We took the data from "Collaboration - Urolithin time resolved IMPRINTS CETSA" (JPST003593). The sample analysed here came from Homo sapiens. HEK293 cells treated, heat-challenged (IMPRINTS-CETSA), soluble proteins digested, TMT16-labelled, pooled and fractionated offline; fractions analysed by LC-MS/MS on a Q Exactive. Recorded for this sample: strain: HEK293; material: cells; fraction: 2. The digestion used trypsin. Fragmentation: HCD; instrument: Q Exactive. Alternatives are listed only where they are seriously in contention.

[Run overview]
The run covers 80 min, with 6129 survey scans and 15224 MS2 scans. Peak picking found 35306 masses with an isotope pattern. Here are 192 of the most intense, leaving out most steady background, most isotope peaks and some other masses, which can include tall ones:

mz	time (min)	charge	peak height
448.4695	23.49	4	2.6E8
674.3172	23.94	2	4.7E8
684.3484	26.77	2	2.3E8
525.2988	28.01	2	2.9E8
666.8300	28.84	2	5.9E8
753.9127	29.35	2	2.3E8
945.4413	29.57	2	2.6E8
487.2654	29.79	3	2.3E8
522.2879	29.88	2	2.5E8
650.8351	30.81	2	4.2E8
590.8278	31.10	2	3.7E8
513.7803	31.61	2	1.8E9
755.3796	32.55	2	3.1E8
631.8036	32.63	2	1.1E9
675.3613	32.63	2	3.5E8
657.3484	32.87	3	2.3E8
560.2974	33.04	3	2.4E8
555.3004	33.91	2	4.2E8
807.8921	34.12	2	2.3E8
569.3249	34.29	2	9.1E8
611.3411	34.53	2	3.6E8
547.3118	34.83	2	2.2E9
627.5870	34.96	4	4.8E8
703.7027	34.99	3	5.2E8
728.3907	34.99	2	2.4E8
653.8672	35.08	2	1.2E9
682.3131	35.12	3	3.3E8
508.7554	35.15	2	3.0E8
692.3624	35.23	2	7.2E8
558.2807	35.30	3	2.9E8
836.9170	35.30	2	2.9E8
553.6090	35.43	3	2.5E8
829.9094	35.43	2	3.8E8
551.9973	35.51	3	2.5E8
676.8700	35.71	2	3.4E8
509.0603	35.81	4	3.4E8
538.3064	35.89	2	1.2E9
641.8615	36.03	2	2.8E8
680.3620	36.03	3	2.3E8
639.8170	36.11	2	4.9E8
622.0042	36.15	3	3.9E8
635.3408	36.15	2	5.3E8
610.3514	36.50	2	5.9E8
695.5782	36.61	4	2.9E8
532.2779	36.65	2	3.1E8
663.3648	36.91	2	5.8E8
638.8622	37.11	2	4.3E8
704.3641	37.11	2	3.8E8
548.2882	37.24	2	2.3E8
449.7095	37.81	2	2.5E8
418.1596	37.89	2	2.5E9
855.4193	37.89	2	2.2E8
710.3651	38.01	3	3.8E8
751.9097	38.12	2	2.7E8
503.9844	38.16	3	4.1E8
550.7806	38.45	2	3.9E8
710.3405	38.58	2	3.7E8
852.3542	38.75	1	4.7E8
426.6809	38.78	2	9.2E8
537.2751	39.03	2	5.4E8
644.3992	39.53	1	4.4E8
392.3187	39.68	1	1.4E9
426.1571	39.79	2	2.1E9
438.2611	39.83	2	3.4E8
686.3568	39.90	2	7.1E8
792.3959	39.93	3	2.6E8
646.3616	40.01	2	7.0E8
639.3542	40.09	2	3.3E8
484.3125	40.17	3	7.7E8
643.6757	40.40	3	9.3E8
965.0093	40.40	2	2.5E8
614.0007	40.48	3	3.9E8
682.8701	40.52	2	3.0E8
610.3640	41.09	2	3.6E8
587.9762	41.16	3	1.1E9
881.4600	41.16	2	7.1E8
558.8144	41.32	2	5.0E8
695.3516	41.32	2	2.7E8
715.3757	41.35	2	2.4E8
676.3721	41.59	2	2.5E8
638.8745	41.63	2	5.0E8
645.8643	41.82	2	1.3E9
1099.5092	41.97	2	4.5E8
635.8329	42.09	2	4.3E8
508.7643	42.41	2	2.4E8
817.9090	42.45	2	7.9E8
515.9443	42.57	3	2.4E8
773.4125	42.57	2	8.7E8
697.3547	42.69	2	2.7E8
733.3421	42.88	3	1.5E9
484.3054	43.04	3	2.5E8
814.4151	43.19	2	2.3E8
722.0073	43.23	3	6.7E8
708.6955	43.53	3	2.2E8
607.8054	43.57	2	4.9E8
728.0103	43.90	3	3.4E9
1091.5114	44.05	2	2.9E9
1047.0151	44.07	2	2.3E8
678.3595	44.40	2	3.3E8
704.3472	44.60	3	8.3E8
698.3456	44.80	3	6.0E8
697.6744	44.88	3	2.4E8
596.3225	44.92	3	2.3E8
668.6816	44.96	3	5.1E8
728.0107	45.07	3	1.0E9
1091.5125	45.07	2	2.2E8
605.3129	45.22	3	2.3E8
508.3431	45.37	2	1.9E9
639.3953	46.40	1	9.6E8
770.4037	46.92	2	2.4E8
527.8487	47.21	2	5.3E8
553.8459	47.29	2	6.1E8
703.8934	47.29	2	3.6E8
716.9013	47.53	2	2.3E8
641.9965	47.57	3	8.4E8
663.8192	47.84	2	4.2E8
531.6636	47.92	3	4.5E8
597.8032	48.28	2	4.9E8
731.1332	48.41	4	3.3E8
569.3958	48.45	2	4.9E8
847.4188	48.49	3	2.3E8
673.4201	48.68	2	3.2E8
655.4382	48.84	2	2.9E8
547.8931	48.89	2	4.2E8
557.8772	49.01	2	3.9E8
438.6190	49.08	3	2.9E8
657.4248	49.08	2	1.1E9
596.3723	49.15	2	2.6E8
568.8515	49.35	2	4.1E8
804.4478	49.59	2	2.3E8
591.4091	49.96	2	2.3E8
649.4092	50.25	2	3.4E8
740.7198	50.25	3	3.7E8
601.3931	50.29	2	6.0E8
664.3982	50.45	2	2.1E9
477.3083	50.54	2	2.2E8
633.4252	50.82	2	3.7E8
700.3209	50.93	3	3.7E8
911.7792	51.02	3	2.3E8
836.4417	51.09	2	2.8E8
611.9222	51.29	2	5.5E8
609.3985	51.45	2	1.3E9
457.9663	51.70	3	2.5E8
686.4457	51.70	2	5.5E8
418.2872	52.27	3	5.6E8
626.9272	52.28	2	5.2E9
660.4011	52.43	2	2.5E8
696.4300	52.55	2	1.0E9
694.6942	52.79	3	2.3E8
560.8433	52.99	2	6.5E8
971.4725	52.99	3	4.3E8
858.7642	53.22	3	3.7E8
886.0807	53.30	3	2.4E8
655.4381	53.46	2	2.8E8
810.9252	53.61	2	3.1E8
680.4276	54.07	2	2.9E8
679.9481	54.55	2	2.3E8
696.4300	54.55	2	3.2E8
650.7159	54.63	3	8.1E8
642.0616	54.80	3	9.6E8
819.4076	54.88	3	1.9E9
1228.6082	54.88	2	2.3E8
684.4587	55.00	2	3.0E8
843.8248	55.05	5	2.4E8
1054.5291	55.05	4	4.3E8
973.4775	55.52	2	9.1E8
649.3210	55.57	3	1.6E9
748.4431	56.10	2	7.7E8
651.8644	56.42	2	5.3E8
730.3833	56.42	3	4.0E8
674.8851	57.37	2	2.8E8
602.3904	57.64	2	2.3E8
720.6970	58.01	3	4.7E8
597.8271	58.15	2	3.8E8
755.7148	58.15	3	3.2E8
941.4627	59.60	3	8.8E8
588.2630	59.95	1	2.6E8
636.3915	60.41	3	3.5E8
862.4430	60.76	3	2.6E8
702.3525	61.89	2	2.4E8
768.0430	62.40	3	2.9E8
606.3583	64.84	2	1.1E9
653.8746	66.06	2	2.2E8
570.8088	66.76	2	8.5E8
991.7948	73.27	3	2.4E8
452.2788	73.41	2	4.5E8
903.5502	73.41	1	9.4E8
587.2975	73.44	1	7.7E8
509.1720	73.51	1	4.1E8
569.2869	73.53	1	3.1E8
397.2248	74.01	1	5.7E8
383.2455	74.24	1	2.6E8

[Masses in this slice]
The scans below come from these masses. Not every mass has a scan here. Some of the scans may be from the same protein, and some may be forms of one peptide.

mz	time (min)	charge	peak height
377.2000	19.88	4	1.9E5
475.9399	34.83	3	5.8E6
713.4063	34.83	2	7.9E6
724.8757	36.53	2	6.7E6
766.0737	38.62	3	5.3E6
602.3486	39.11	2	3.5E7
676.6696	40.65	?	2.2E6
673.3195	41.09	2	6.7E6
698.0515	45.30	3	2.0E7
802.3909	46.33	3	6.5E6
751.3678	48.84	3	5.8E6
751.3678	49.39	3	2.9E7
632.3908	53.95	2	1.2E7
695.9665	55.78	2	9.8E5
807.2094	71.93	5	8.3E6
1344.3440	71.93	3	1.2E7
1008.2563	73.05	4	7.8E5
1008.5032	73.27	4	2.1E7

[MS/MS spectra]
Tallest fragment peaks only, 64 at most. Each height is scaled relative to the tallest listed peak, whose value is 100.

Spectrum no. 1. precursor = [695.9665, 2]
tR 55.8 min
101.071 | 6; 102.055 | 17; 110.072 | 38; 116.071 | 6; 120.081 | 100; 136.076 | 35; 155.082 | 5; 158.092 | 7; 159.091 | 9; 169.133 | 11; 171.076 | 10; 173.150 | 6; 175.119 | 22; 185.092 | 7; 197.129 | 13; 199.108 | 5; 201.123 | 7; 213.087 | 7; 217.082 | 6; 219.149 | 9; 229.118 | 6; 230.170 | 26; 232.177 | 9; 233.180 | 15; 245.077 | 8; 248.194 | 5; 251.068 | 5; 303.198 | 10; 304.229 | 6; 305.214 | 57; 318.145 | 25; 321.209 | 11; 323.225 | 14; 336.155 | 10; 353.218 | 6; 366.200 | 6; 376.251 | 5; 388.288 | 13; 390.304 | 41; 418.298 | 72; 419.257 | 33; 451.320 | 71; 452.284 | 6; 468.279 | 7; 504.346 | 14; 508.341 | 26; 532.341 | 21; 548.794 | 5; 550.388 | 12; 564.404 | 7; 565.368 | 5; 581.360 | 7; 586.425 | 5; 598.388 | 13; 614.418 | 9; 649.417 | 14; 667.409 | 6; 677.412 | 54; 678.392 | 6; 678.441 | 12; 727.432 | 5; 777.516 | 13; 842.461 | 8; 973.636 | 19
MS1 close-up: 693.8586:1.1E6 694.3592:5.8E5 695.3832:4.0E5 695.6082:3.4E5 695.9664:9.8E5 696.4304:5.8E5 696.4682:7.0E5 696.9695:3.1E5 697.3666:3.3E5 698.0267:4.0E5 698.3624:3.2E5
Fragment annotation:
451.32 y1
508.34 y2
678.44 y4
777.52 y5
973.64 y7
418.30 b1
614.42 b3
390.30 a1
586.43 a3
353.22 internal PVVG
305.21 cleaved tag
Call: (+304.21)-LPVVGIGK(+304.21)
Confidence: 0.95
Protein: tRNA:m(4)X modification enzyme TRM13 homolog (TRMT13, Q9NUP7)

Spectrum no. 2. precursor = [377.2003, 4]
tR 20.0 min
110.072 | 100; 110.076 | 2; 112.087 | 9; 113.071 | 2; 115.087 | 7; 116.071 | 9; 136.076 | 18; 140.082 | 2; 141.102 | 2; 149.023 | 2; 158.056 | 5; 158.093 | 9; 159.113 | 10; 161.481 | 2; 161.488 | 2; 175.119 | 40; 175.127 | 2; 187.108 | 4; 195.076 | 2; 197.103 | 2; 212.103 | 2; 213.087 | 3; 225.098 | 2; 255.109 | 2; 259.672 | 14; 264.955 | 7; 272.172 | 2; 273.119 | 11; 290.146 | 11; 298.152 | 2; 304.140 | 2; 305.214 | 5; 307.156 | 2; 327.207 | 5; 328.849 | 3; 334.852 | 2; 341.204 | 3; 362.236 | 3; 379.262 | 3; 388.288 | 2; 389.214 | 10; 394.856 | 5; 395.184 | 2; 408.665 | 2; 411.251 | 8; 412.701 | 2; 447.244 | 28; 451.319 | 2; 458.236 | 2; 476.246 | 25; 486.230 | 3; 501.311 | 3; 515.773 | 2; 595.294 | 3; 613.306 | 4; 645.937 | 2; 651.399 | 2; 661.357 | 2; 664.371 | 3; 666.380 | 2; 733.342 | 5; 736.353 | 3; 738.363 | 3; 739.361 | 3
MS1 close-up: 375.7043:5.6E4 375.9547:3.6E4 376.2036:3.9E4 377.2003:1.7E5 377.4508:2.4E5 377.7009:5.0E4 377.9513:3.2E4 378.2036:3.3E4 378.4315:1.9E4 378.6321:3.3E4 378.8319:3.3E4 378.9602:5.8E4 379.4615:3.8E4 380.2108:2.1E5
Fragment annotation:
175.12 y1
290.15 y2
389.21 y3
476.25 y4
613.31 y5
307.16 y5++
362.24 b1
259.67 b2++
341.20 b3++
447.24 b5++
515.77 b6++
158.09 y1-NH3
273.12 y2-NH3
458.24 y4-H2O
595.29 y5-H2O
298.15 y5-H2O++
501.31 b2-NH3
664.37 b3-NH3
159.11 internal SV-CO
187.11 internal SV
197.10 internal HS-CO
213.09 internal PD
225.10 internal HS
110.07 imm. H
112.09 imm. R-NH3
136.08 imm. Y
305.21 cleaved tag
Call: (+304.21)-GRYPDHSVDR
Confidence: 0.99
Protein: Scaffold attachment factor B1 (SAFB, Q15424)

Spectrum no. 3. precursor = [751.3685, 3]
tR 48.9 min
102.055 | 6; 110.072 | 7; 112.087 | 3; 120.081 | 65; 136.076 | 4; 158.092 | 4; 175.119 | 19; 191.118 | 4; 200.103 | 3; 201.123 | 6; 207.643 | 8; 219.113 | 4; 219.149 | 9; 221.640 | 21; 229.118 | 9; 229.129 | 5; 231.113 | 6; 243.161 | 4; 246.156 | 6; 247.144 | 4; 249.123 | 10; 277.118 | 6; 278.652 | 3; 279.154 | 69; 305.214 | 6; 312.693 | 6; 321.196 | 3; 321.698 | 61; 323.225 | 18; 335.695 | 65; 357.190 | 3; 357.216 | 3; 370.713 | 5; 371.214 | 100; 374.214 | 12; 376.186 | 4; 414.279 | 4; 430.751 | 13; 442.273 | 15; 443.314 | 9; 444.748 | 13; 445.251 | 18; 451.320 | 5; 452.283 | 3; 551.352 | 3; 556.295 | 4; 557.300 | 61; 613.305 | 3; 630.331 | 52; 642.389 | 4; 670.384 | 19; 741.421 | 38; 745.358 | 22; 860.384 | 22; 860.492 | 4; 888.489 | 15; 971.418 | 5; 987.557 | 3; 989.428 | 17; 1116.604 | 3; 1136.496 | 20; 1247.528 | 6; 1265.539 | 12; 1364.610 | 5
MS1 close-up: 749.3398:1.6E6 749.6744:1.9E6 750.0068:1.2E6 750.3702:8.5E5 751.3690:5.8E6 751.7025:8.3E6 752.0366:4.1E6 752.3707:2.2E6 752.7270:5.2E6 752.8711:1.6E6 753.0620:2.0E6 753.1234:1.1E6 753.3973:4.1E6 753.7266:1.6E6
Fragment annotation:
175.12 y1
246.16 y2
374.21 y4
445.25 y5
630.33 y7
745.36 y8
860.38 y9
989.43 y10
1136.50 y11
1265.54 y12
1364.61 y13
442.27 b1
221.64 b1++
557.30 b2
279.15 b2++
670.38 b3
335.70 b3++
741.42 b4
371.21 b4++
888.49 b5
444.75 b5++
987.56 b6
1116.60 b7
158.09 y1-NH3
229.13 y2-NH3
357.19 y4-NH3
613.31 y7-NH3
971.42 y10-H2O
1247.53 y12-H2O
414.28 a1
642.39 a3
860.49 a5
191.12 internal AF-CO
200.10 internal QA
201.12 internal DI-CO
219.11 internal AF
219.15 internal FV-CO
229.12 internal DI
247.14 internal FV
249.12 internal EF-CO
277.12 internal EF
376.19 internal FVE
102.06 imm. E
110.07 imm. H
112.09 imm. R-NH3
120.08 imm. F
305.21 cleaved tag
Call: (+304.21)-HDIAFVEFEN(+0.98)DGQAGAAR
Confidence: 0.99
Protein: U2 small nuclear ribonucleoprotein B'' (SNRPB2, P08579)

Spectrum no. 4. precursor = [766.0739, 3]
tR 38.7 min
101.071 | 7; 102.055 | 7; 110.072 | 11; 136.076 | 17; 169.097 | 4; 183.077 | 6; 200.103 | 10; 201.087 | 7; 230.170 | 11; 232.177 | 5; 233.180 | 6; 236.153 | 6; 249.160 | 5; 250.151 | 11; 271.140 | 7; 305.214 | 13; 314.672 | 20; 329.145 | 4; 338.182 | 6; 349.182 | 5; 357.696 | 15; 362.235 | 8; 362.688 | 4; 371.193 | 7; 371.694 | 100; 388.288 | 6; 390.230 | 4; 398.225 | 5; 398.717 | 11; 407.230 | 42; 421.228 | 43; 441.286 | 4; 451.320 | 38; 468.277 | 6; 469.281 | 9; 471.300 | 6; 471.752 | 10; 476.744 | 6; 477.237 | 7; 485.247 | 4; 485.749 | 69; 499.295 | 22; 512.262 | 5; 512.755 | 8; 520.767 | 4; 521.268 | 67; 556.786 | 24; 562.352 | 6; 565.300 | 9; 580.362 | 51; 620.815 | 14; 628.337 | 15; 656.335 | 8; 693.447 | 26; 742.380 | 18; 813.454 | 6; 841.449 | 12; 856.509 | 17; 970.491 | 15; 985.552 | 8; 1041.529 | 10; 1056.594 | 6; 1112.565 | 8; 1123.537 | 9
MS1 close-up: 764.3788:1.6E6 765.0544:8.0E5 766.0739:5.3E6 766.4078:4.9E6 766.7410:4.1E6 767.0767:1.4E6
Fragment annotation:
451.32 y1
580.36 y2
693.45 y3
856.51 y4
985.55 y5
1056.59 y6
362.24 b1
499.30 b2
250.15 b2++
628.34 b3
314.67 b3++
742.38 b4
371.69 b4++
841.45 b5
421.23 b5++
970.49 b6
485.75 b6++
1041.53 b7
521.27 b7++
1112.57 b8
556.79 b8++
620.82 b9++
656.34 b10++
562.35 y2-H2O
362.69 b4-H2O++
476.74 b6-H2O++
477.24 b6-NH3++
512.26 b7-H2O++
512.76 b7-NH3++
471.30 a2
813.45 a5
183.08 internal EA-H2O
200.10 internal AQ
201.09 internal EA
271.14 internal AAQ
329.15 internal QAE
371.19 internal VEAA
101.07 imm. Q
102.06 imm. E
110.07 imm. H
136.08 imm. Y
305.21 cleaved tag
Call: (+304.21)-GHENVEAAQAEYIEK(+304.21)
Confidence: 0.99
Protein: Propionyl-CoA carboxylase beta chain, mitochondrial (PCCB, P05166)

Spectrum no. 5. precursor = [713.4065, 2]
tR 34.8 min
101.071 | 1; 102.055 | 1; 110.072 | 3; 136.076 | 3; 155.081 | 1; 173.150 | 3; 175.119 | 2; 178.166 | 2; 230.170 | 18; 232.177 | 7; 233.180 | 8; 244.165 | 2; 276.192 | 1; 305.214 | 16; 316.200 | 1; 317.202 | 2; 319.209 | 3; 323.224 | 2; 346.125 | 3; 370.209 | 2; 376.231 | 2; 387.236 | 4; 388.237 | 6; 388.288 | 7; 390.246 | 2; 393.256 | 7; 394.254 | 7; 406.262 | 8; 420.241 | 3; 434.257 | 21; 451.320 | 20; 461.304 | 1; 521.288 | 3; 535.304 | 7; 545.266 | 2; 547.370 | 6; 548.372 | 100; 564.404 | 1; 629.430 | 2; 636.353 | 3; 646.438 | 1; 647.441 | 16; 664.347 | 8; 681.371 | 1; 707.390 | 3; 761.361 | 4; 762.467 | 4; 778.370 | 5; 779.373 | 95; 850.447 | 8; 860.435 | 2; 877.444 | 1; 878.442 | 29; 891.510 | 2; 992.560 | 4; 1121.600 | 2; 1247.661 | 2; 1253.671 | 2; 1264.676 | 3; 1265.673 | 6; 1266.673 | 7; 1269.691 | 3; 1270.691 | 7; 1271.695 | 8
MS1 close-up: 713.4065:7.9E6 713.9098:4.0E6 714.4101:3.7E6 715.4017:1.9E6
Fragment annotation:
451.32 y1
548.37 y2
647.44 y3
762.47 y4
891.51 y5
992.56 y6
434.26 b1
535.30 b2
664.35 b3
779.37 b4
878.44 b5
629.43 y3-H2O
761.36 b4-H2O
860.44 b5-H2O
406.26 a1
636.35 a3
850.45 a5
346.13 internal TED
102.06 imm. E
305.21 cleaved tag
Call: (+304.21)-ETEDVPK(+304.21)
Confidence: 0.99
Protein: mRNA cap guanine-N(7) methyltransferase (RNMT, O43148)

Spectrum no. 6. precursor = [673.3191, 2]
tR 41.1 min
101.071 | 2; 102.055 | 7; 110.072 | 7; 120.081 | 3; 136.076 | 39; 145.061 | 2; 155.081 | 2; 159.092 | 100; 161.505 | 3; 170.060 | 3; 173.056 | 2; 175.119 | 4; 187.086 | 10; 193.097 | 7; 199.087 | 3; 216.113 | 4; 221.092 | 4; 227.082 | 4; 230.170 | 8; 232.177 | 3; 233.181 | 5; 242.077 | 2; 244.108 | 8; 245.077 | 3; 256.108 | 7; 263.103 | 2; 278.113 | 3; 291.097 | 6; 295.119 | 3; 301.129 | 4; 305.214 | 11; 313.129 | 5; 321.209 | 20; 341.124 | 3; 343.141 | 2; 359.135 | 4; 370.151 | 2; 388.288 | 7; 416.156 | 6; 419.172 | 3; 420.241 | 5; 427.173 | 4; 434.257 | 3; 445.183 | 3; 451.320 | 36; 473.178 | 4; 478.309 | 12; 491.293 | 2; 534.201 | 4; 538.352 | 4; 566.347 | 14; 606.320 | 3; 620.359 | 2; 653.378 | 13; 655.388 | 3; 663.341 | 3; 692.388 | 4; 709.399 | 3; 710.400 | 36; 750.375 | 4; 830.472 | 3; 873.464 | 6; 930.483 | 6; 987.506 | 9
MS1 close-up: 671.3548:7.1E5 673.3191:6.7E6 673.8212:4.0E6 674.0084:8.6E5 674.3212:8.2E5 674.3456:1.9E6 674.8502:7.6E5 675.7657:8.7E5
Fragment annotation:
451.32 y1
566.35 y2
653.38 y3
710.40 y4
873.46 y5
930.48 y6
987.51 y7
173.06 b2
359.14 b3
416.16 b4
473.18 b5
692.39 y4-H2O
341.12 b3-H2O
145.06 a2
445.18 a5
193.10 internal GY-CO
216.11 internal GW-CO
221.09 internal GY
244.11 internal GW
278.11 internal GGY
301.13 internal GWG
136.08 imm. Y
159.09 imm. W
305.21 cleaved tag
Call: DGWGGYGSDK(+304.21)
Confidence: 0.99
Protein: Scaffold attachment factor B1 (SAFB, Q15424) (or a close relative)

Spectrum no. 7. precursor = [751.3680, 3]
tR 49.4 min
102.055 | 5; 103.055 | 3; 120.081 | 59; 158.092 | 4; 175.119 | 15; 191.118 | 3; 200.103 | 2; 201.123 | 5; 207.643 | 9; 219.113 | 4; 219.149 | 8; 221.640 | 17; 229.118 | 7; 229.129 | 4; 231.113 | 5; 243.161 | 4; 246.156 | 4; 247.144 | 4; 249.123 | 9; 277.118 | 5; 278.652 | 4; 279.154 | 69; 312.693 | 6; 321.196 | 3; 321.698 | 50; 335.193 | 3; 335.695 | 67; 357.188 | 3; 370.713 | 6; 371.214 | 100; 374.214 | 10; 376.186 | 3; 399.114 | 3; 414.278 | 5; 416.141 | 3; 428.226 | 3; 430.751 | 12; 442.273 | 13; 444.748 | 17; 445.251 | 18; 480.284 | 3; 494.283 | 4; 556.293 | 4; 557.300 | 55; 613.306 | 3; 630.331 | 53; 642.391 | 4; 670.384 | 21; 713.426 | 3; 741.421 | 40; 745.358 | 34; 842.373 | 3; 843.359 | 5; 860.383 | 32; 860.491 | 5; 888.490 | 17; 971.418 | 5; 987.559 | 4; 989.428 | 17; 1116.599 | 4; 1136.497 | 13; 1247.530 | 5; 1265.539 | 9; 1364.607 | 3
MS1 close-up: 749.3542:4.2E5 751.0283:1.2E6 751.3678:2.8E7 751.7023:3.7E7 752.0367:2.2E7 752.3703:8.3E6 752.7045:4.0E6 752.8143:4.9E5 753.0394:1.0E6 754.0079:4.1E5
Same precursor as scan 3. Shared peaks include scan 3's y5, y7, y8, y9, y10, y11, y12 and y13.
Fragment annotation:
175.12 y1
246.16 y2
374.21 y4
445.25 y5
630.33 y7
745.36 y8
860.38 y9
989.43 y10
1136.50 y11
1265.54 y12
1364.61 y13
442.27 b1
221.64 b1++
557.30 b2
279.15 b2++
670.38 b3
335.70 b3++
741.42 b4
371.21 b4++
888.49 b5
444.75 b5++
987.56 b6
494.28 b6++
1116.60 b7
158.09 y1-NH3
229.13 y2-NH3
357.19 y4-NH3
428.23 y5-NH3
613.31 y7-NH3
842.37 y9-H2O
843.36 y9-NH3
971.42 y10-H2O
1247.53 y12-H2O
414.28 a1
642.39 a3
713.43 a4
860.49 a5
191.12 internal AF-CO
200.10 internal QA
201.12 internal DI-CO
219.11 internal AF
219.15 internal FV-CO
229.12 internal DI
247.14 internal FV
249.12 internal EF-CO
277.12 internal EF
376.19 internal FVE
416.14 internal N(+0.98)DGQ
102.06 imm. E
120.08 imm. F
Call: (+304.21)-HDIAFVEFEN(+0.98)DGQAGAAR
Confidence: 0.99
Protein: U2 small nuclear ribonucleoprotein B'' (SNRPB2, P08579)

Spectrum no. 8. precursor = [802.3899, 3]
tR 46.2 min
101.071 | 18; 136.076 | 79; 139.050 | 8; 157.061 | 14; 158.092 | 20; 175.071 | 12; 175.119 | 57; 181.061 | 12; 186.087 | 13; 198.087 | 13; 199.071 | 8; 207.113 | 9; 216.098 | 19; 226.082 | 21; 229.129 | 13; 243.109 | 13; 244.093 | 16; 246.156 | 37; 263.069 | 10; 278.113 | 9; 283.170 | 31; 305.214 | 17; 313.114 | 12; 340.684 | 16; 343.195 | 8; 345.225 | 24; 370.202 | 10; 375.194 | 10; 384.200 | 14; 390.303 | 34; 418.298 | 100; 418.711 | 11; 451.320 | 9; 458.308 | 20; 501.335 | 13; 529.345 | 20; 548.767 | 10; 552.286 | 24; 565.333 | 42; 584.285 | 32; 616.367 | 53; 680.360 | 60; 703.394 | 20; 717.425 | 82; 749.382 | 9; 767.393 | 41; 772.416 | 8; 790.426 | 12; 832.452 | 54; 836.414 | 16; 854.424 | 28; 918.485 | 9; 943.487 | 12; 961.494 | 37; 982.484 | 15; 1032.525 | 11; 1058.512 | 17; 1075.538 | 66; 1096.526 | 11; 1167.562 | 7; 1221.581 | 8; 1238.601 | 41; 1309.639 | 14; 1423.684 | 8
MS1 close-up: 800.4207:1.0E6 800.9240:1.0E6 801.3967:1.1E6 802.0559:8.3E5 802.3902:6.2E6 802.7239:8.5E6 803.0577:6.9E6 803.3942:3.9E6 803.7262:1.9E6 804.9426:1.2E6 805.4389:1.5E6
Fragment annotation:
175.12 y1
246.16 y2
345.23 y3
458.31 y4
529.35 y5
717.43 y7
832.45 y8
961.49 y9
1075.54 y10
1238.60 y11
1309.64 y12
1423.68 y13
418.30 b1
565.33 b2
680.36 b3
767.39 b4
854.42 b5
982.48 b6
1096.53 b7
1167.56 b8
158.09 y1-NH3
229.13 y2-NH3
943.49 y9-H2O
1058.51 y10-NH3
1221.58 y11-NH3
501.34 b2-CH4SO
703.39 b4-CH4SO
749.38 b4-H2O
790.43 b5-CH4SO
836.41 b5-H2O
918.49 b6-CH4SO
1032.53 b7-CH4SO
390.30 a1
157.06 internal SS-H2O
175.07 internal SS
186.09 internal NA
198.09 internal SQ-H2O
216.10 internal SQ
226.08 internal NE-H2O
243.11 internal QN
244.09 internal NE
263.07 internal M(+15.99)D
278.11 internal YN
101.07 imm. Q
136.08 imm. Y
305.21 cleaved tag
Call: (+304.21)-IM(+15.99)DSSQNAYNEDTSALVAR
Confidence: 0.99
Protein: DNA replication complex GINS protein PSF3 (GINS3, Q9BRX5)

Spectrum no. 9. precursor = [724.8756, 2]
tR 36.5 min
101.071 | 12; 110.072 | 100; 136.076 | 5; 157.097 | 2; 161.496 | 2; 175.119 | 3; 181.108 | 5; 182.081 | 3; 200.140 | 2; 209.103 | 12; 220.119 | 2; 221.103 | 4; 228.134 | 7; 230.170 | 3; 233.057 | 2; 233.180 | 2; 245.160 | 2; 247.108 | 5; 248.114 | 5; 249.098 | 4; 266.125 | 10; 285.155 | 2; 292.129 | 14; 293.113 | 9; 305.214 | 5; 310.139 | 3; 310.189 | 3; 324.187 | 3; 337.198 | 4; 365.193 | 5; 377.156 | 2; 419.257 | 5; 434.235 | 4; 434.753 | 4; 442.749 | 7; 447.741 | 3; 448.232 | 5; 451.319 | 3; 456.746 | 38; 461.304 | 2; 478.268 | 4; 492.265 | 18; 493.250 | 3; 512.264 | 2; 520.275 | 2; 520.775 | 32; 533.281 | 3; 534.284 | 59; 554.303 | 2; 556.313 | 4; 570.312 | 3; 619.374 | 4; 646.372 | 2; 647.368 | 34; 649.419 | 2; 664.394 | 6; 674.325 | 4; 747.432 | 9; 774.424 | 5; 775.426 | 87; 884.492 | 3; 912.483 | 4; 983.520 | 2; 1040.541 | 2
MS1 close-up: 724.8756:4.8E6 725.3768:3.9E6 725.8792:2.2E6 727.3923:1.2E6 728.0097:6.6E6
Fragment annotation:
182.08 y1
310.14 y2
674.33 y6
419.26 b1
534.28 b2
647.37 b3
775.43 b4
912.48 b5
456.75 b5++
983.52 b6
492.27 b6++
1040.54 b7
520.78 b7++
570.31 b8++
292.13 y2-H2O
293.11 y2-NH3
447.74 b5-H2O++
448.23 b5-NH3++
512.26 b7-NH3++
619.37 a3
747.43 a4
884.49 a5
157.10 internal GV
181.11 internal HA-CO
200.14 internal VQ-CO
209.10 internal HA
228.13 internal VQ
266.13 internal QH
285.16 internal GVQ
365.19 internal HAGV
101.07 imm. Q
110.07 imm. H
136.08 imm. Y
305.21 cleaved tag
Call: (+304.21)-NDIQHAGVQY
Confidence: 0.99
Protein: Lysosomal alpha-mannosidase (MAN2B1, O00754)

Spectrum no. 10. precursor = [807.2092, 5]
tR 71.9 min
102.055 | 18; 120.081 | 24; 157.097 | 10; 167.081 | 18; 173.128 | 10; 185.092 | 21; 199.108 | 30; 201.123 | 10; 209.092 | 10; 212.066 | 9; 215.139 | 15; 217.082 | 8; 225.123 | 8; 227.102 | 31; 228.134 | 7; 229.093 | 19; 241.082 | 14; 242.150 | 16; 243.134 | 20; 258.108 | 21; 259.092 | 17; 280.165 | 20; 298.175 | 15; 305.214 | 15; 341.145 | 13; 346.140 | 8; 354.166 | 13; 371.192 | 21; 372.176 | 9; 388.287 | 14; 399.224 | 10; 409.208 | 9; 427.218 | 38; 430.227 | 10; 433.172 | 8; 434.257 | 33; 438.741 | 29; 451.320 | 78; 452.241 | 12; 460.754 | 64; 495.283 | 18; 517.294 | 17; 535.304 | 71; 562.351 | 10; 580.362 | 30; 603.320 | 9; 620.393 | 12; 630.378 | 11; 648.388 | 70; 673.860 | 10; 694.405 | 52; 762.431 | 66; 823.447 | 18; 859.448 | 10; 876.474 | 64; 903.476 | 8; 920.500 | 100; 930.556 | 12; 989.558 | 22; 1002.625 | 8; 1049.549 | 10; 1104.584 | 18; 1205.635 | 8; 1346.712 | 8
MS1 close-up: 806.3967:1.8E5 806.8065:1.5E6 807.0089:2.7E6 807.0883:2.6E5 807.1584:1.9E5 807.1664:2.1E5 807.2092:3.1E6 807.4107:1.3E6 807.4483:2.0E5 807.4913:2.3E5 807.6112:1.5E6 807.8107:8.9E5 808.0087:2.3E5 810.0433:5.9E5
Fragment annotation:
451.32 y1
580.36 y2
694.41 y3
823.45 y4
920.50 y5
460.75 y5++
1049.55 y6
1346.71 y9
673.86 y9++
859.45 y12++
434.26 b1
535.30 b2
648.39 b3
762.43 b4
876.47 b5
989.56 b6
1104.58 b7
1205.64 b8
562.35 y2-H2O
903.48 y5-NH3
452.24 y5-NH3++
517.29 b2-H2O
630.38 b3-H2O
620.39 a3
157.10 internal PS-CO
167.08 internal PS-H2O
173.13 internal SL-CO
185.09 internal PS
199.11 internal EP-CO
201.12 internal SL
209.09 internal EP-H2O
215.14 internal TI
217.08 internal DT
225.12 internal EI-H2O
227.10 internal EP
228.13 internal IN
229.09 internal NN
241.08 internal EE-H2O
242.15 internal LQ
243.13 internal EI
258.11 internal QE
259.09 internal EE
280.17 internal PSL-H2O
298.18 internal PSL
341.15 internal PEN
354.17 internal EIE-H2O
371.19 internal LQE
372.18 internal EIE
427.22 internal EPSL
102.06 imm. E
120.08 imm. F
305.21 cleaved tag
Call: (+304.21)-ETINNLDTSSSDFTILQEIEEPSLEPENEK(+304.21) at M+2
Confidence: 0.98
Protein: Scaffold attachment factor B1 (SAFB, Q15424)

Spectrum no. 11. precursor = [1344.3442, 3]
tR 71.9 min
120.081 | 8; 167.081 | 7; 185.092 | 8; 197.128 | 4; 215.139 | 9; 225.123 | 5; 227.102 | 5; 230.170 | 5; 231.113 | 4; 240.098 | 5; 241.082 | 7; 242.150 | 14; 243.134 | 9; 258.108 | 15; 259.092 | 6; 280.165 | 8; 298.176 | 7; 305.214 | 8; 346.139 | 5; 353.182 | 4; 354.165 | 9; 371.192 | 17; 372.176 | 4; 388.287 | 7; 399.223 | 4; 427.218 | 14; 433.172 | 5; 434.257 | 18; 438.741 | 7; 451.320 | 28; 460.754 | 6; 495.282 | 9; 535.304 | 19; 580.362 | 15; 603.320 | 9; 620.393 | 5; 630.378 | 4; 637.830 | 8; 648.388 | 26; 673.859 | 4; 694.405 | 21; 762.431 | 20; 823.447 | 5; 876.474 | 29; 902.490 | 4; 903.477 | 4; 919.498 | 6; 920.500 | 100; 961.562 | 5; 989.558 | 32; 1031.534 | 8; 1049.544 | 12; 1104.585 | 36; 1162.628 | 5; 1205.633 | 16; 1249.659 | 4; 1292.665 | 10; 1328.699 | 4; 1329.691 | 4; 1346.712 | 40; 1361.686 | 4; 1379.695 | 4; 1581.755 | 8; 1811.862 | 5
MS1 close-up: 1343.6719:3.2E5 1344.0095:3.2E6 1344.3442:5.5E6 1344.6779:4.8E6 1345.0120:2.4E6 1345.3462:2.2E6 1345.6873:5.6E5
Fragment annotation:
451.32 y1
580.36 y2
694.41 y3
823.45 y4
920.50 y5
460.75 y5++
1049.54 y6
1162.63 y7
1249.66 y8
1346.71 y9
673.86 y9++
434.26 b1
535.30 b2
648.39 b3
762.43 b4
876.47 b5
989.56 b6
1104.59 b7
1205.63 b8
1292.67 b9
1379.70 b10
1581.76 b12
902.49 y5-H2O
903.48 y5-NH3
1031.53 y6-H2O
1328.70 y9-H2O
1329.69 y9-NH3
630.38 b3-H2O
1361.69 b10-H2O
1811.86 b14-H2O
620.39 a3
961.56 a6
167.08 internal PS-H2O
185.09 internal PS
197.13 internal TI-H2O
215.14 internal TI
225.12 internal EI-H2O
227.10 internal EP
240.10 internal QE-H2O
241.08 internal EE-H2O
242.15 internal LQ
243.13 internal EI
258.11 internal QE
259.09 internal EE
280.17 internal PSL-H2O
298.18 internal PSL
353.18 internal LQE-H2O
354.17 internal EIE-H2O
371.19 internal LQE
372.18 internal EIE
427.22 internal EPSL
120.08 imm. F
305.21 cleaved tag
Call: (+304.21)-ETINNLDTSSSDFTILQEIEEPSLEPENEK(+304.21) at M+1
Confidence: 0.99
Protein: Scaffold attachment factor B1 (SAFB, Q15424)

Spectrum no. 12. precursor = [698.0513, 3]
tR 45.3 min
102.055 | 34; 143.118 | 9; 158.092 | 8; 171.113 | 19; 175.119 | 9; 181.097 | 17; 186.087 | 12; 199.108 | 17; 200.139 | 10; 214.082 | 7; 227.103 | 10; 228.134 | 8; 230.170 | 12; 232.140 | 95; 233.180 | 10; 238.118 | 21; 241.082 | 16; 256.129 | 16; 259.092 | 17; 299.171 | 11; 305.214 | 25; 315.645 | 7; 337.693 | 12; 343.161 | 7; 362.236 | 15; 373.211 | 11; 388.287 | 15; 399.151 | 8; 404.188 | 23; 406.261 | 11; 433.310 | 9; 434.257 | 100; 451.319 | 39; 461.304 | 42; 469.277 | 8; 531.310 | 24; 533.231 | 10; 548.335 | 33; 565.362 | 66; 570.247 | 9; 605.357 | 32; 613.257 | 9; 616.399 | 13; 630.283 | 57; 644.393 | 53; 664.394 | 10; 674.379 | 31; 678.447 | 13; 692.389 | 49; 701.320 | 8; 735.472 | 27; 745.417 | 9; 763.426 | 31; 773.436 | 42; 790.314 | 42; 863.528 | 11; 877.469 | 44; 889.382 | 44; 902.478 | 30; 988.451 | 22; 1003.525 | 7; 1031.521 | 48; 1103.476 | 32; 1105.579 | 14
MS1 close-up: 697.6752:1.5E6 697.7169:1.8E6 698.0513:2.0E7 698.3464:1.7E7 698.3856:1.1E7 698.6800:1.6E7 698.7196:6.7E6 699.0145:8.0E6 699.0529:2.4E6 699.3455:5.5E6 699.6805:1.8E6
Fragment annotation:
451.32 y1
565.36 y2
678.45 y3
735.47 y4
863.53 y6
434.26 b1
531.31 b2
644.39 b3
773.44 b4
902.48 b5
1031.52 b6
433.31 y1-H2O
548.34 y2-NH3
406.26 a1
616.40 a3
1003.53 a6
186.09 internal GAG
238.12 internal PTG-H2O
256.13 internal PTG
299.17 internal GAGL
102.06 imm. E
305.21 cleaved tag
Call: (+304.21)-EPIEEEPTGAGLNK(+304.21)
Confidence: 0.99
Protein: Splicing regulator SDE2 (SDE2, Q6IQ49)

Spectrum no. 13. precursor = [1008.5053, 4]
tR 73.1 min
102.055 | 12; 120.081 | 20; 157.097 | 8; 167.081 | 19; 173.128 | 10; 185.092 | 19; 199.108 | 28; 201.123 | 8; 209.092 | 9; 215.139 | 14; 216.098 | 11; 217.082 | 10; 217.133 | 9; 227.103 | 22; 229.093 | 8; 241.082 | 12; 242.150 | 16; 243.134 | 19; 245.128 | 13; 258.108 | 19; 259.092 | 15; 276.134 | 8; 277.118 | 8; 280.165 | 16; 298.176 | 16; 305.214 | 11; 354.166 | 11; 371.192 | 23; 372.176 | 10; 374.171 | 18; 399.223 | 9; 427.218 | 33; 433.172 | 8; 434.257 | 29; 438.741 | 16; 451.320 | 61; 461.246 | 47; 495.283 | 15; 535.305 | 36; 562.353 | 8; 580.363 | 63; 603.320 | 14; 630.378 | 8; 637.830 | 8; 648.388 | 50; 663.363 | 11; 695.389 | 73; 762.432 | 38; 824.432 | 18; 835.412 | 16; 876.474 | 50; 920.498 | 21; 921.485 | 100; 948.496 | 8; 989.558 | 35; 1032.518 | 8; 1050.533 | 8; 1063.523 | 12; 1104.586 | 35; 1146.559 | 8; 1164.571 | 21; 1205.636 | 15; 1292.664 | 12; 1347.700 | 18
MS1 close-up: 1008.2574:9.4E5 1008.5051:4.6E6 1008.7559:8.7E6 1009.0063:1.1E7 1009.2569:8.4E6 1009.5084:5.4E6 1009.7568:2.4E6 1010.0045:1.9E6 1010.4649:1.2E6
Fragment annotation:
451.32 y1
580.36 y2
695.39 y3
824.43 y4
921.49 y5
461.25 y5++
1050.53 y6
1347.70 y9
434.26 b1
535.31 b2
648.39 b3
762.43 b4
876.47 b5
989.56 b6
1104.59 b7
1205.64 b8
1292.66 b9
562.35 y2-H2O
1032.52 y6-H2O
630.38 b3-H2O
157.10 internal PS-CO
167.08 internal PS-H2O
173.13 internal SL-CO
185.09 internal PS
199.11 internal EP-CO
201.12 internal SL
209.09 internal EP-H2O
215.14 internal TI
217.08 internal DT
227.10 internal EP
229.09 internal NN
241.08 internal EE-H2O
242.15 internal LQ
243.13 internal EI
258.11 internal QE
259.09 internal EE
280.17 internal PSL-H2O
298.18 internal PSL
354.17 internal EIE-H2O
371.19 internal LQE
372.18 internal EIE
427.22 internal EPSL
102.06 imm. E
120.08 imm. F
305.21 cleaved tag
Call: (+304.21)-ETINNLDTSSSDFTILQEIEEPSLEPEN(+0.98)EK(+304.21)
Confidence: 0.99
Protein: Scaffold attachment factor B1 (SAFB, Q15424)

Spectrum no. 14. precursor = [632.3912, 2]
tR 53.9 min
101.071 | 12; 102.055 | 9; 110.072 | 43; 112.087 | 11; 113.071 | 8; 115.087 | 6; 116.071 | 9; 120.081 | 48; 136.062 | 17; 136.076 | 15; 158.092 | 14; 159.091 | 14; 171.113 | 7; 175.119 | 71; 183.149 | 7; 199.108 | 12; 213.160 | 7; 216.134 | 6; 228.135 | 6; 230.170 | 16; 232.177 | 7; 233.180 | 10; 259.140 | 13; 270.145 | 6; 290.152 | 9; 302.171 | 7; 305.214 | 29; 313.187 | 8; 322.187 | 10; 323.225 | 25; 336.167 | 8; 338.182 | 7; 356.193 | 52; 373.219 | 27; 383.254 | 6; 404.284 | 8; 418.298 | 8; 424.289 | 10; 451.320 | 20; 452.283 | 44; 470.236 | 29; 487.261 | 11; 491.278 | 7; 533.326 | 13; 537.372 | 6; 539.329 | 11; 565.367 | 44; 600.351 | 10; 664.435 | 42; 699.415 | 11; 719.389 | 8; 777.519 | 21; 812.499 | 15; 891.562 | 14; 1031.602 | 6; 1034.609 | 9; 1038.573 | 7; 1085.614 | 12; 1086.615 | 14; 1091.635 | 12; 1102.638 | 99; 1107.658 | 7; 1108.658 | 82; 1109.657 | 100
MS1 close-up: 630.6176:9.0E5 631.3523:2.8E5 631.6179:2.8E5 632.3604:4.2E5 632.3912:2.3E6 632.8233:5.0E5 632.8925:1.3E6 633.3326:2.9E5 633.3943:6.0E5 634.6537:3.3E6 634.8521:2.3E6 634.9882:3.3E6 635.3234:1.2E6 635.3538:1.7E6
Fragment annotation:
175.12 y1
373.22 y3
487.26 y4
600.35 y5
699.42 y6
812.50 y7
452.28 b1
565.37 b2
664.44 b3
777.52 b4
891.56 b5
158.09 y1-NH3
259.14 y2-NH3
356.19 y3-NH3
470.24 y4-NH3
424.29 a1
537.37 a2
112.09 imm. R-NH3
120.08 imm. F
305.21 cleaved tag
Call: (+304.21)-FIVLNPTR
Confidence: 0.99
Protein: Protein PALS2 (PALS2, Q9NZW5)

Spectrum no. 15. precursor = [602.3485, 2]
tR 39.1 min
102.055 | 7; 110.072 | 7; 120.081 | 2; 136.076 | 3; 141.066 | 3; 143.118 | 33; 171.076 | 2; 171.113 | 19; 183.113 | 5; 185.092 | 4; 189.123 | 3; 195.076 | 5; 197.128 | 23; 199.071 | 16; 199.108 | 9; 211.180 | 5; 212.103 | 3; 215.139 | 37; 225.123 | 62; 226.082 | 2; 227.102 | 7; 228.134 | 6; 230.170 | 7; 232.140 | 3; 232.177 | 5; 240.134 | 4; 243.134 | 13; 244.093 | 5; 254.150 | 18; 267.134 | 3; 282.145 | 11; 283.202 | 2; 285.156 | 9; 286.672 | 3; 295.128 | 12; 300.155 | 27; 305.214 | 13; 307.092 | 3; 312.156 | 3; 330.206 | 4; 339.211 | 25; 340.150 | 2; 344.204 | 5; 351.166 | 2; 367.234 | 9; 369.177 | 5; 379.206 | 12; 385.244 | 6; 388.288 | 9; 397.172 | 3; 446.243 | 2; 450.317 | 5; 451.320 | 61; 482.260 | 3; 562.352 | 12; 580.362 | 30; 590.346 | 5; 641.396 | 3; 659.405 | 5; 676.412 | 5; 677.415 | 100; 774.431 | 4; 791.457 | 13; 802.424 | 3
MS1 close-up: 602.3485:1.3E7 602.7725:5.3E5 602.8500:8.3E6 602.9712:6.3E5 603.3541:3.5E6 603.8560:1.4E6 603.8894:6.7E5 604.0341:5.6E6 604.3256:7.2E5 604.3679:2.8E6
Fragment annotation:
451.32 y1
580.36 y2
677.42 y3
791.46 y4
243.13 b2
300.16 b3
562.35 y2-H2O
659.41 y3-H2O
774.43 y4-NH3
225.12 b2-H2O
282.15 b3-H2O
102.06 a1
215.14 a2
143.12 internal LG-CO
171.11 internal LG
199.11 internal PE-CO
212.10 internal NP
227.10 internal PE
228.13 internal LN
285.16 internal GLN
305.21 cleaved tag
Call: ELGLNPEK(+304.21)
Confidence: 0.99
Protein: Acetyl-CoA acetyltransferase, cytosolic (ACAT2, Q9BWD1)

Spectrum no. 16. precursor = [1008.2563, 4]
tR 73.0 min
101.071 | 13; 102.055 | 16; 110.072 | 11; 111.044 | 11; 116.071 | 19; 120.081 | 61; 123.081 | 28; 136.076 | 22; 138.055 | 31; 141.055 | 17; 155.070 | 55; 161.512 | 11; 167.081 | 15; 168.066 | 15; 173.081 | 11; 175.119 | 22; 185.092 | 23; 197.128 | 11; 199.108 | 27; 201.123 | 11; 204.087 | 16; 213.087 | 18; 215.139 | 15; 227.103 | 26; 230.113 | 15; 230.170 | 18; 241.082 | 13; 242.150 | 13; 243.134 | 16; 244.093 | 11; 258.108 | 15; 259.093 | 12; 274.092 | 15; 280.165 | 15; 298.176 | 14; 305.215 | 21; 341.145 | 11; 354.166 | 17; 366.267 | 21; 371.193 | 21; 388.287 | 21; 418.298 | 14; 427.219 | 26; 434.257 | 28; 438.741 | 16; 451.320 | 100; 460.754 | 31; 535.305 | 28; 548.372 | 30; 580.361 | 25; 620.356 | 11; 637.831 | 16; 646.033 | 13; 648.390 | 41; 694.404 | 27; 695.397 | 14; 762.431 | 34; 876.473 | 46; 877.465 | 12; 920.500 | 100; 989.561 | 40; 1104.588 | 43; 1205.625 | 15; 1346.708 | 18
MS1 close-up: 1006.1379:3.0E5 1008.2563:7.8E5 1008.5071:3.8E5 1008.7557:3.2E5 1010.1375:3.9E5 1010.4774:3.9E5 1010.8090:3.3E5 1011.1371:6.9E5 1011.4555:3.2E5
Against scan 13, the neutral mass is about 1.00 Da lighter. Shared peaks include that scan's b3, b4, b5, b6, b7, b8, y1 and y2. Moved by the same mass, divided by the ion's charge: that scan's y3 to 694.40, y5 to 920.50, y5++ to 460.75, y9 to 1346.71.
Fragment annotation:
451.32 y1
580.36 y2
694.40 y3
920.50 y5
460.75 y5++
1346.71 y9
434.26 b1
535.31 b2
648.39 b3
762.43 b4
876.47 b5
989.56 b6
1104.59 b7
1205.63 b8
167.08 internal PS-H2O
185.09 internal PS
197.13 internal TI-H2O
199.11 internal EP-CO
201.12 internal SL
215.14 internal TI
227.10 internal EP
230.11 internal QE-CO
241.08 internal EE-H2O
242.15 internal LQ
243.13 internal EI
244.09 internal EN
258.11 internal QE
259.09 internal EE
280.17 internal PSL-H2O
298.18 internal PSL
341.15 internal PEN
371.19 internal LQE
427.22 internal EPSL
101.07 imm. Q
102.06 imm. E
120.08 imm. F
305.22 cleaved tag
Call: (+304.21)-ETINNLDTSSSDFTILQEIEEPSLEPENEK(+304.21)
Confidence: 0.90
Protein: Scaffold attachment factor B1 (SAFB, Q15424)

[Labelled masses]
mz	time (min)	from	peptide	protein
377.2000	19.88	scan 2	(+304.21)-GRYPDHSVDR	SAFB
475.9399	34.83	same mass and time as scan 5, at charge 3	(+304.21)-ETEDVPK(+304.21)	RNMT
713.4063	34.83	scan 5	(+304.21)-ETEDVPK(+304.21)	RNMT
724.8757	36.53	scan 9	(+304.21)-NDIQHAGVQY	MAN2B1
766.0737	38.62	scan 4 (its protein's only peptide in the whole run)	(+304.21)-GHENVEAAQAEYIEK(+304.21)	PCCB (rests on one peptide)
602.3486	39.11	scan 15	ELGLNPEK(+304.21)	ACAT2
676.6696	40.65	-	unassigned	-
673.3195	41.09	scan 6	DGWGGYGSDK(+304.21)	SAFB (or a close relative)
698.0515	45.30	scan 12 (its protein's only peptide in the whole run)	(+304.21)-EPIEEEPTGAGLNK(+304.21)	SDE2 (rests on one peptide)
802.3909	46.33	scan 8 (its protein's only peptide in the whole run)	(+304.21)-IM(+15.99)DSSQNAYNEDTSALVAR	GINS3 (rests on one peptide)
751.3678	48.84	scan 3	(+304.21)-HDIAFVEFEN(+0.98)DGQAGAAR	SNRPB2
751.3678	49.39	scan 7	(+304.21)-HDIAFVEFEN(+0.98)DGQAGAAR	SNRPB2
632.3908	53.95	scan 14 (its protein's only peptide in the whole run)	(+304.21)-FIVLNPTR	PALS2 (rests on one peptide)
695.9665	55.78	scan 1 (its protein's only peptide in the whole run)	(+304.21)-LPVVGIGK(+304.21)	TRMT13 (rests on one peptide)
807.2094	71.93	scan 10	(+304.21)-ETINNLDTSSSDFTILQEIEEPSLEPENEK(+304.21) at M+2	SAFB
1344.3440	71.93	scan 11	(+304.21)-ETINNLDTSSSDFTILQEIEEPSLEPENEK(+304.21) at M+1	SAFB
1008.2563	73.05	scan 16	(+304.21)-ETINNLDTSSSDFTILQEIEEPSLEPENEK(+304.21)	SAFB
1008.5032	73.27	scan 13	(+304.21)-ETINNLDTSSSDFTILQEIEEPSLEPEN(+0.98)EK(+304.21)	SAFB

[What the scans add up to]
- Scans 2, 6, 10, 11, 13 and 16: 3 peptides of Scaffold attachment factor B1 (SAFB, Q15424). These scans cover residues 187-216, 755-764 and 796-805 of its 915 residues. 1 of the peptides could also come from a close relative.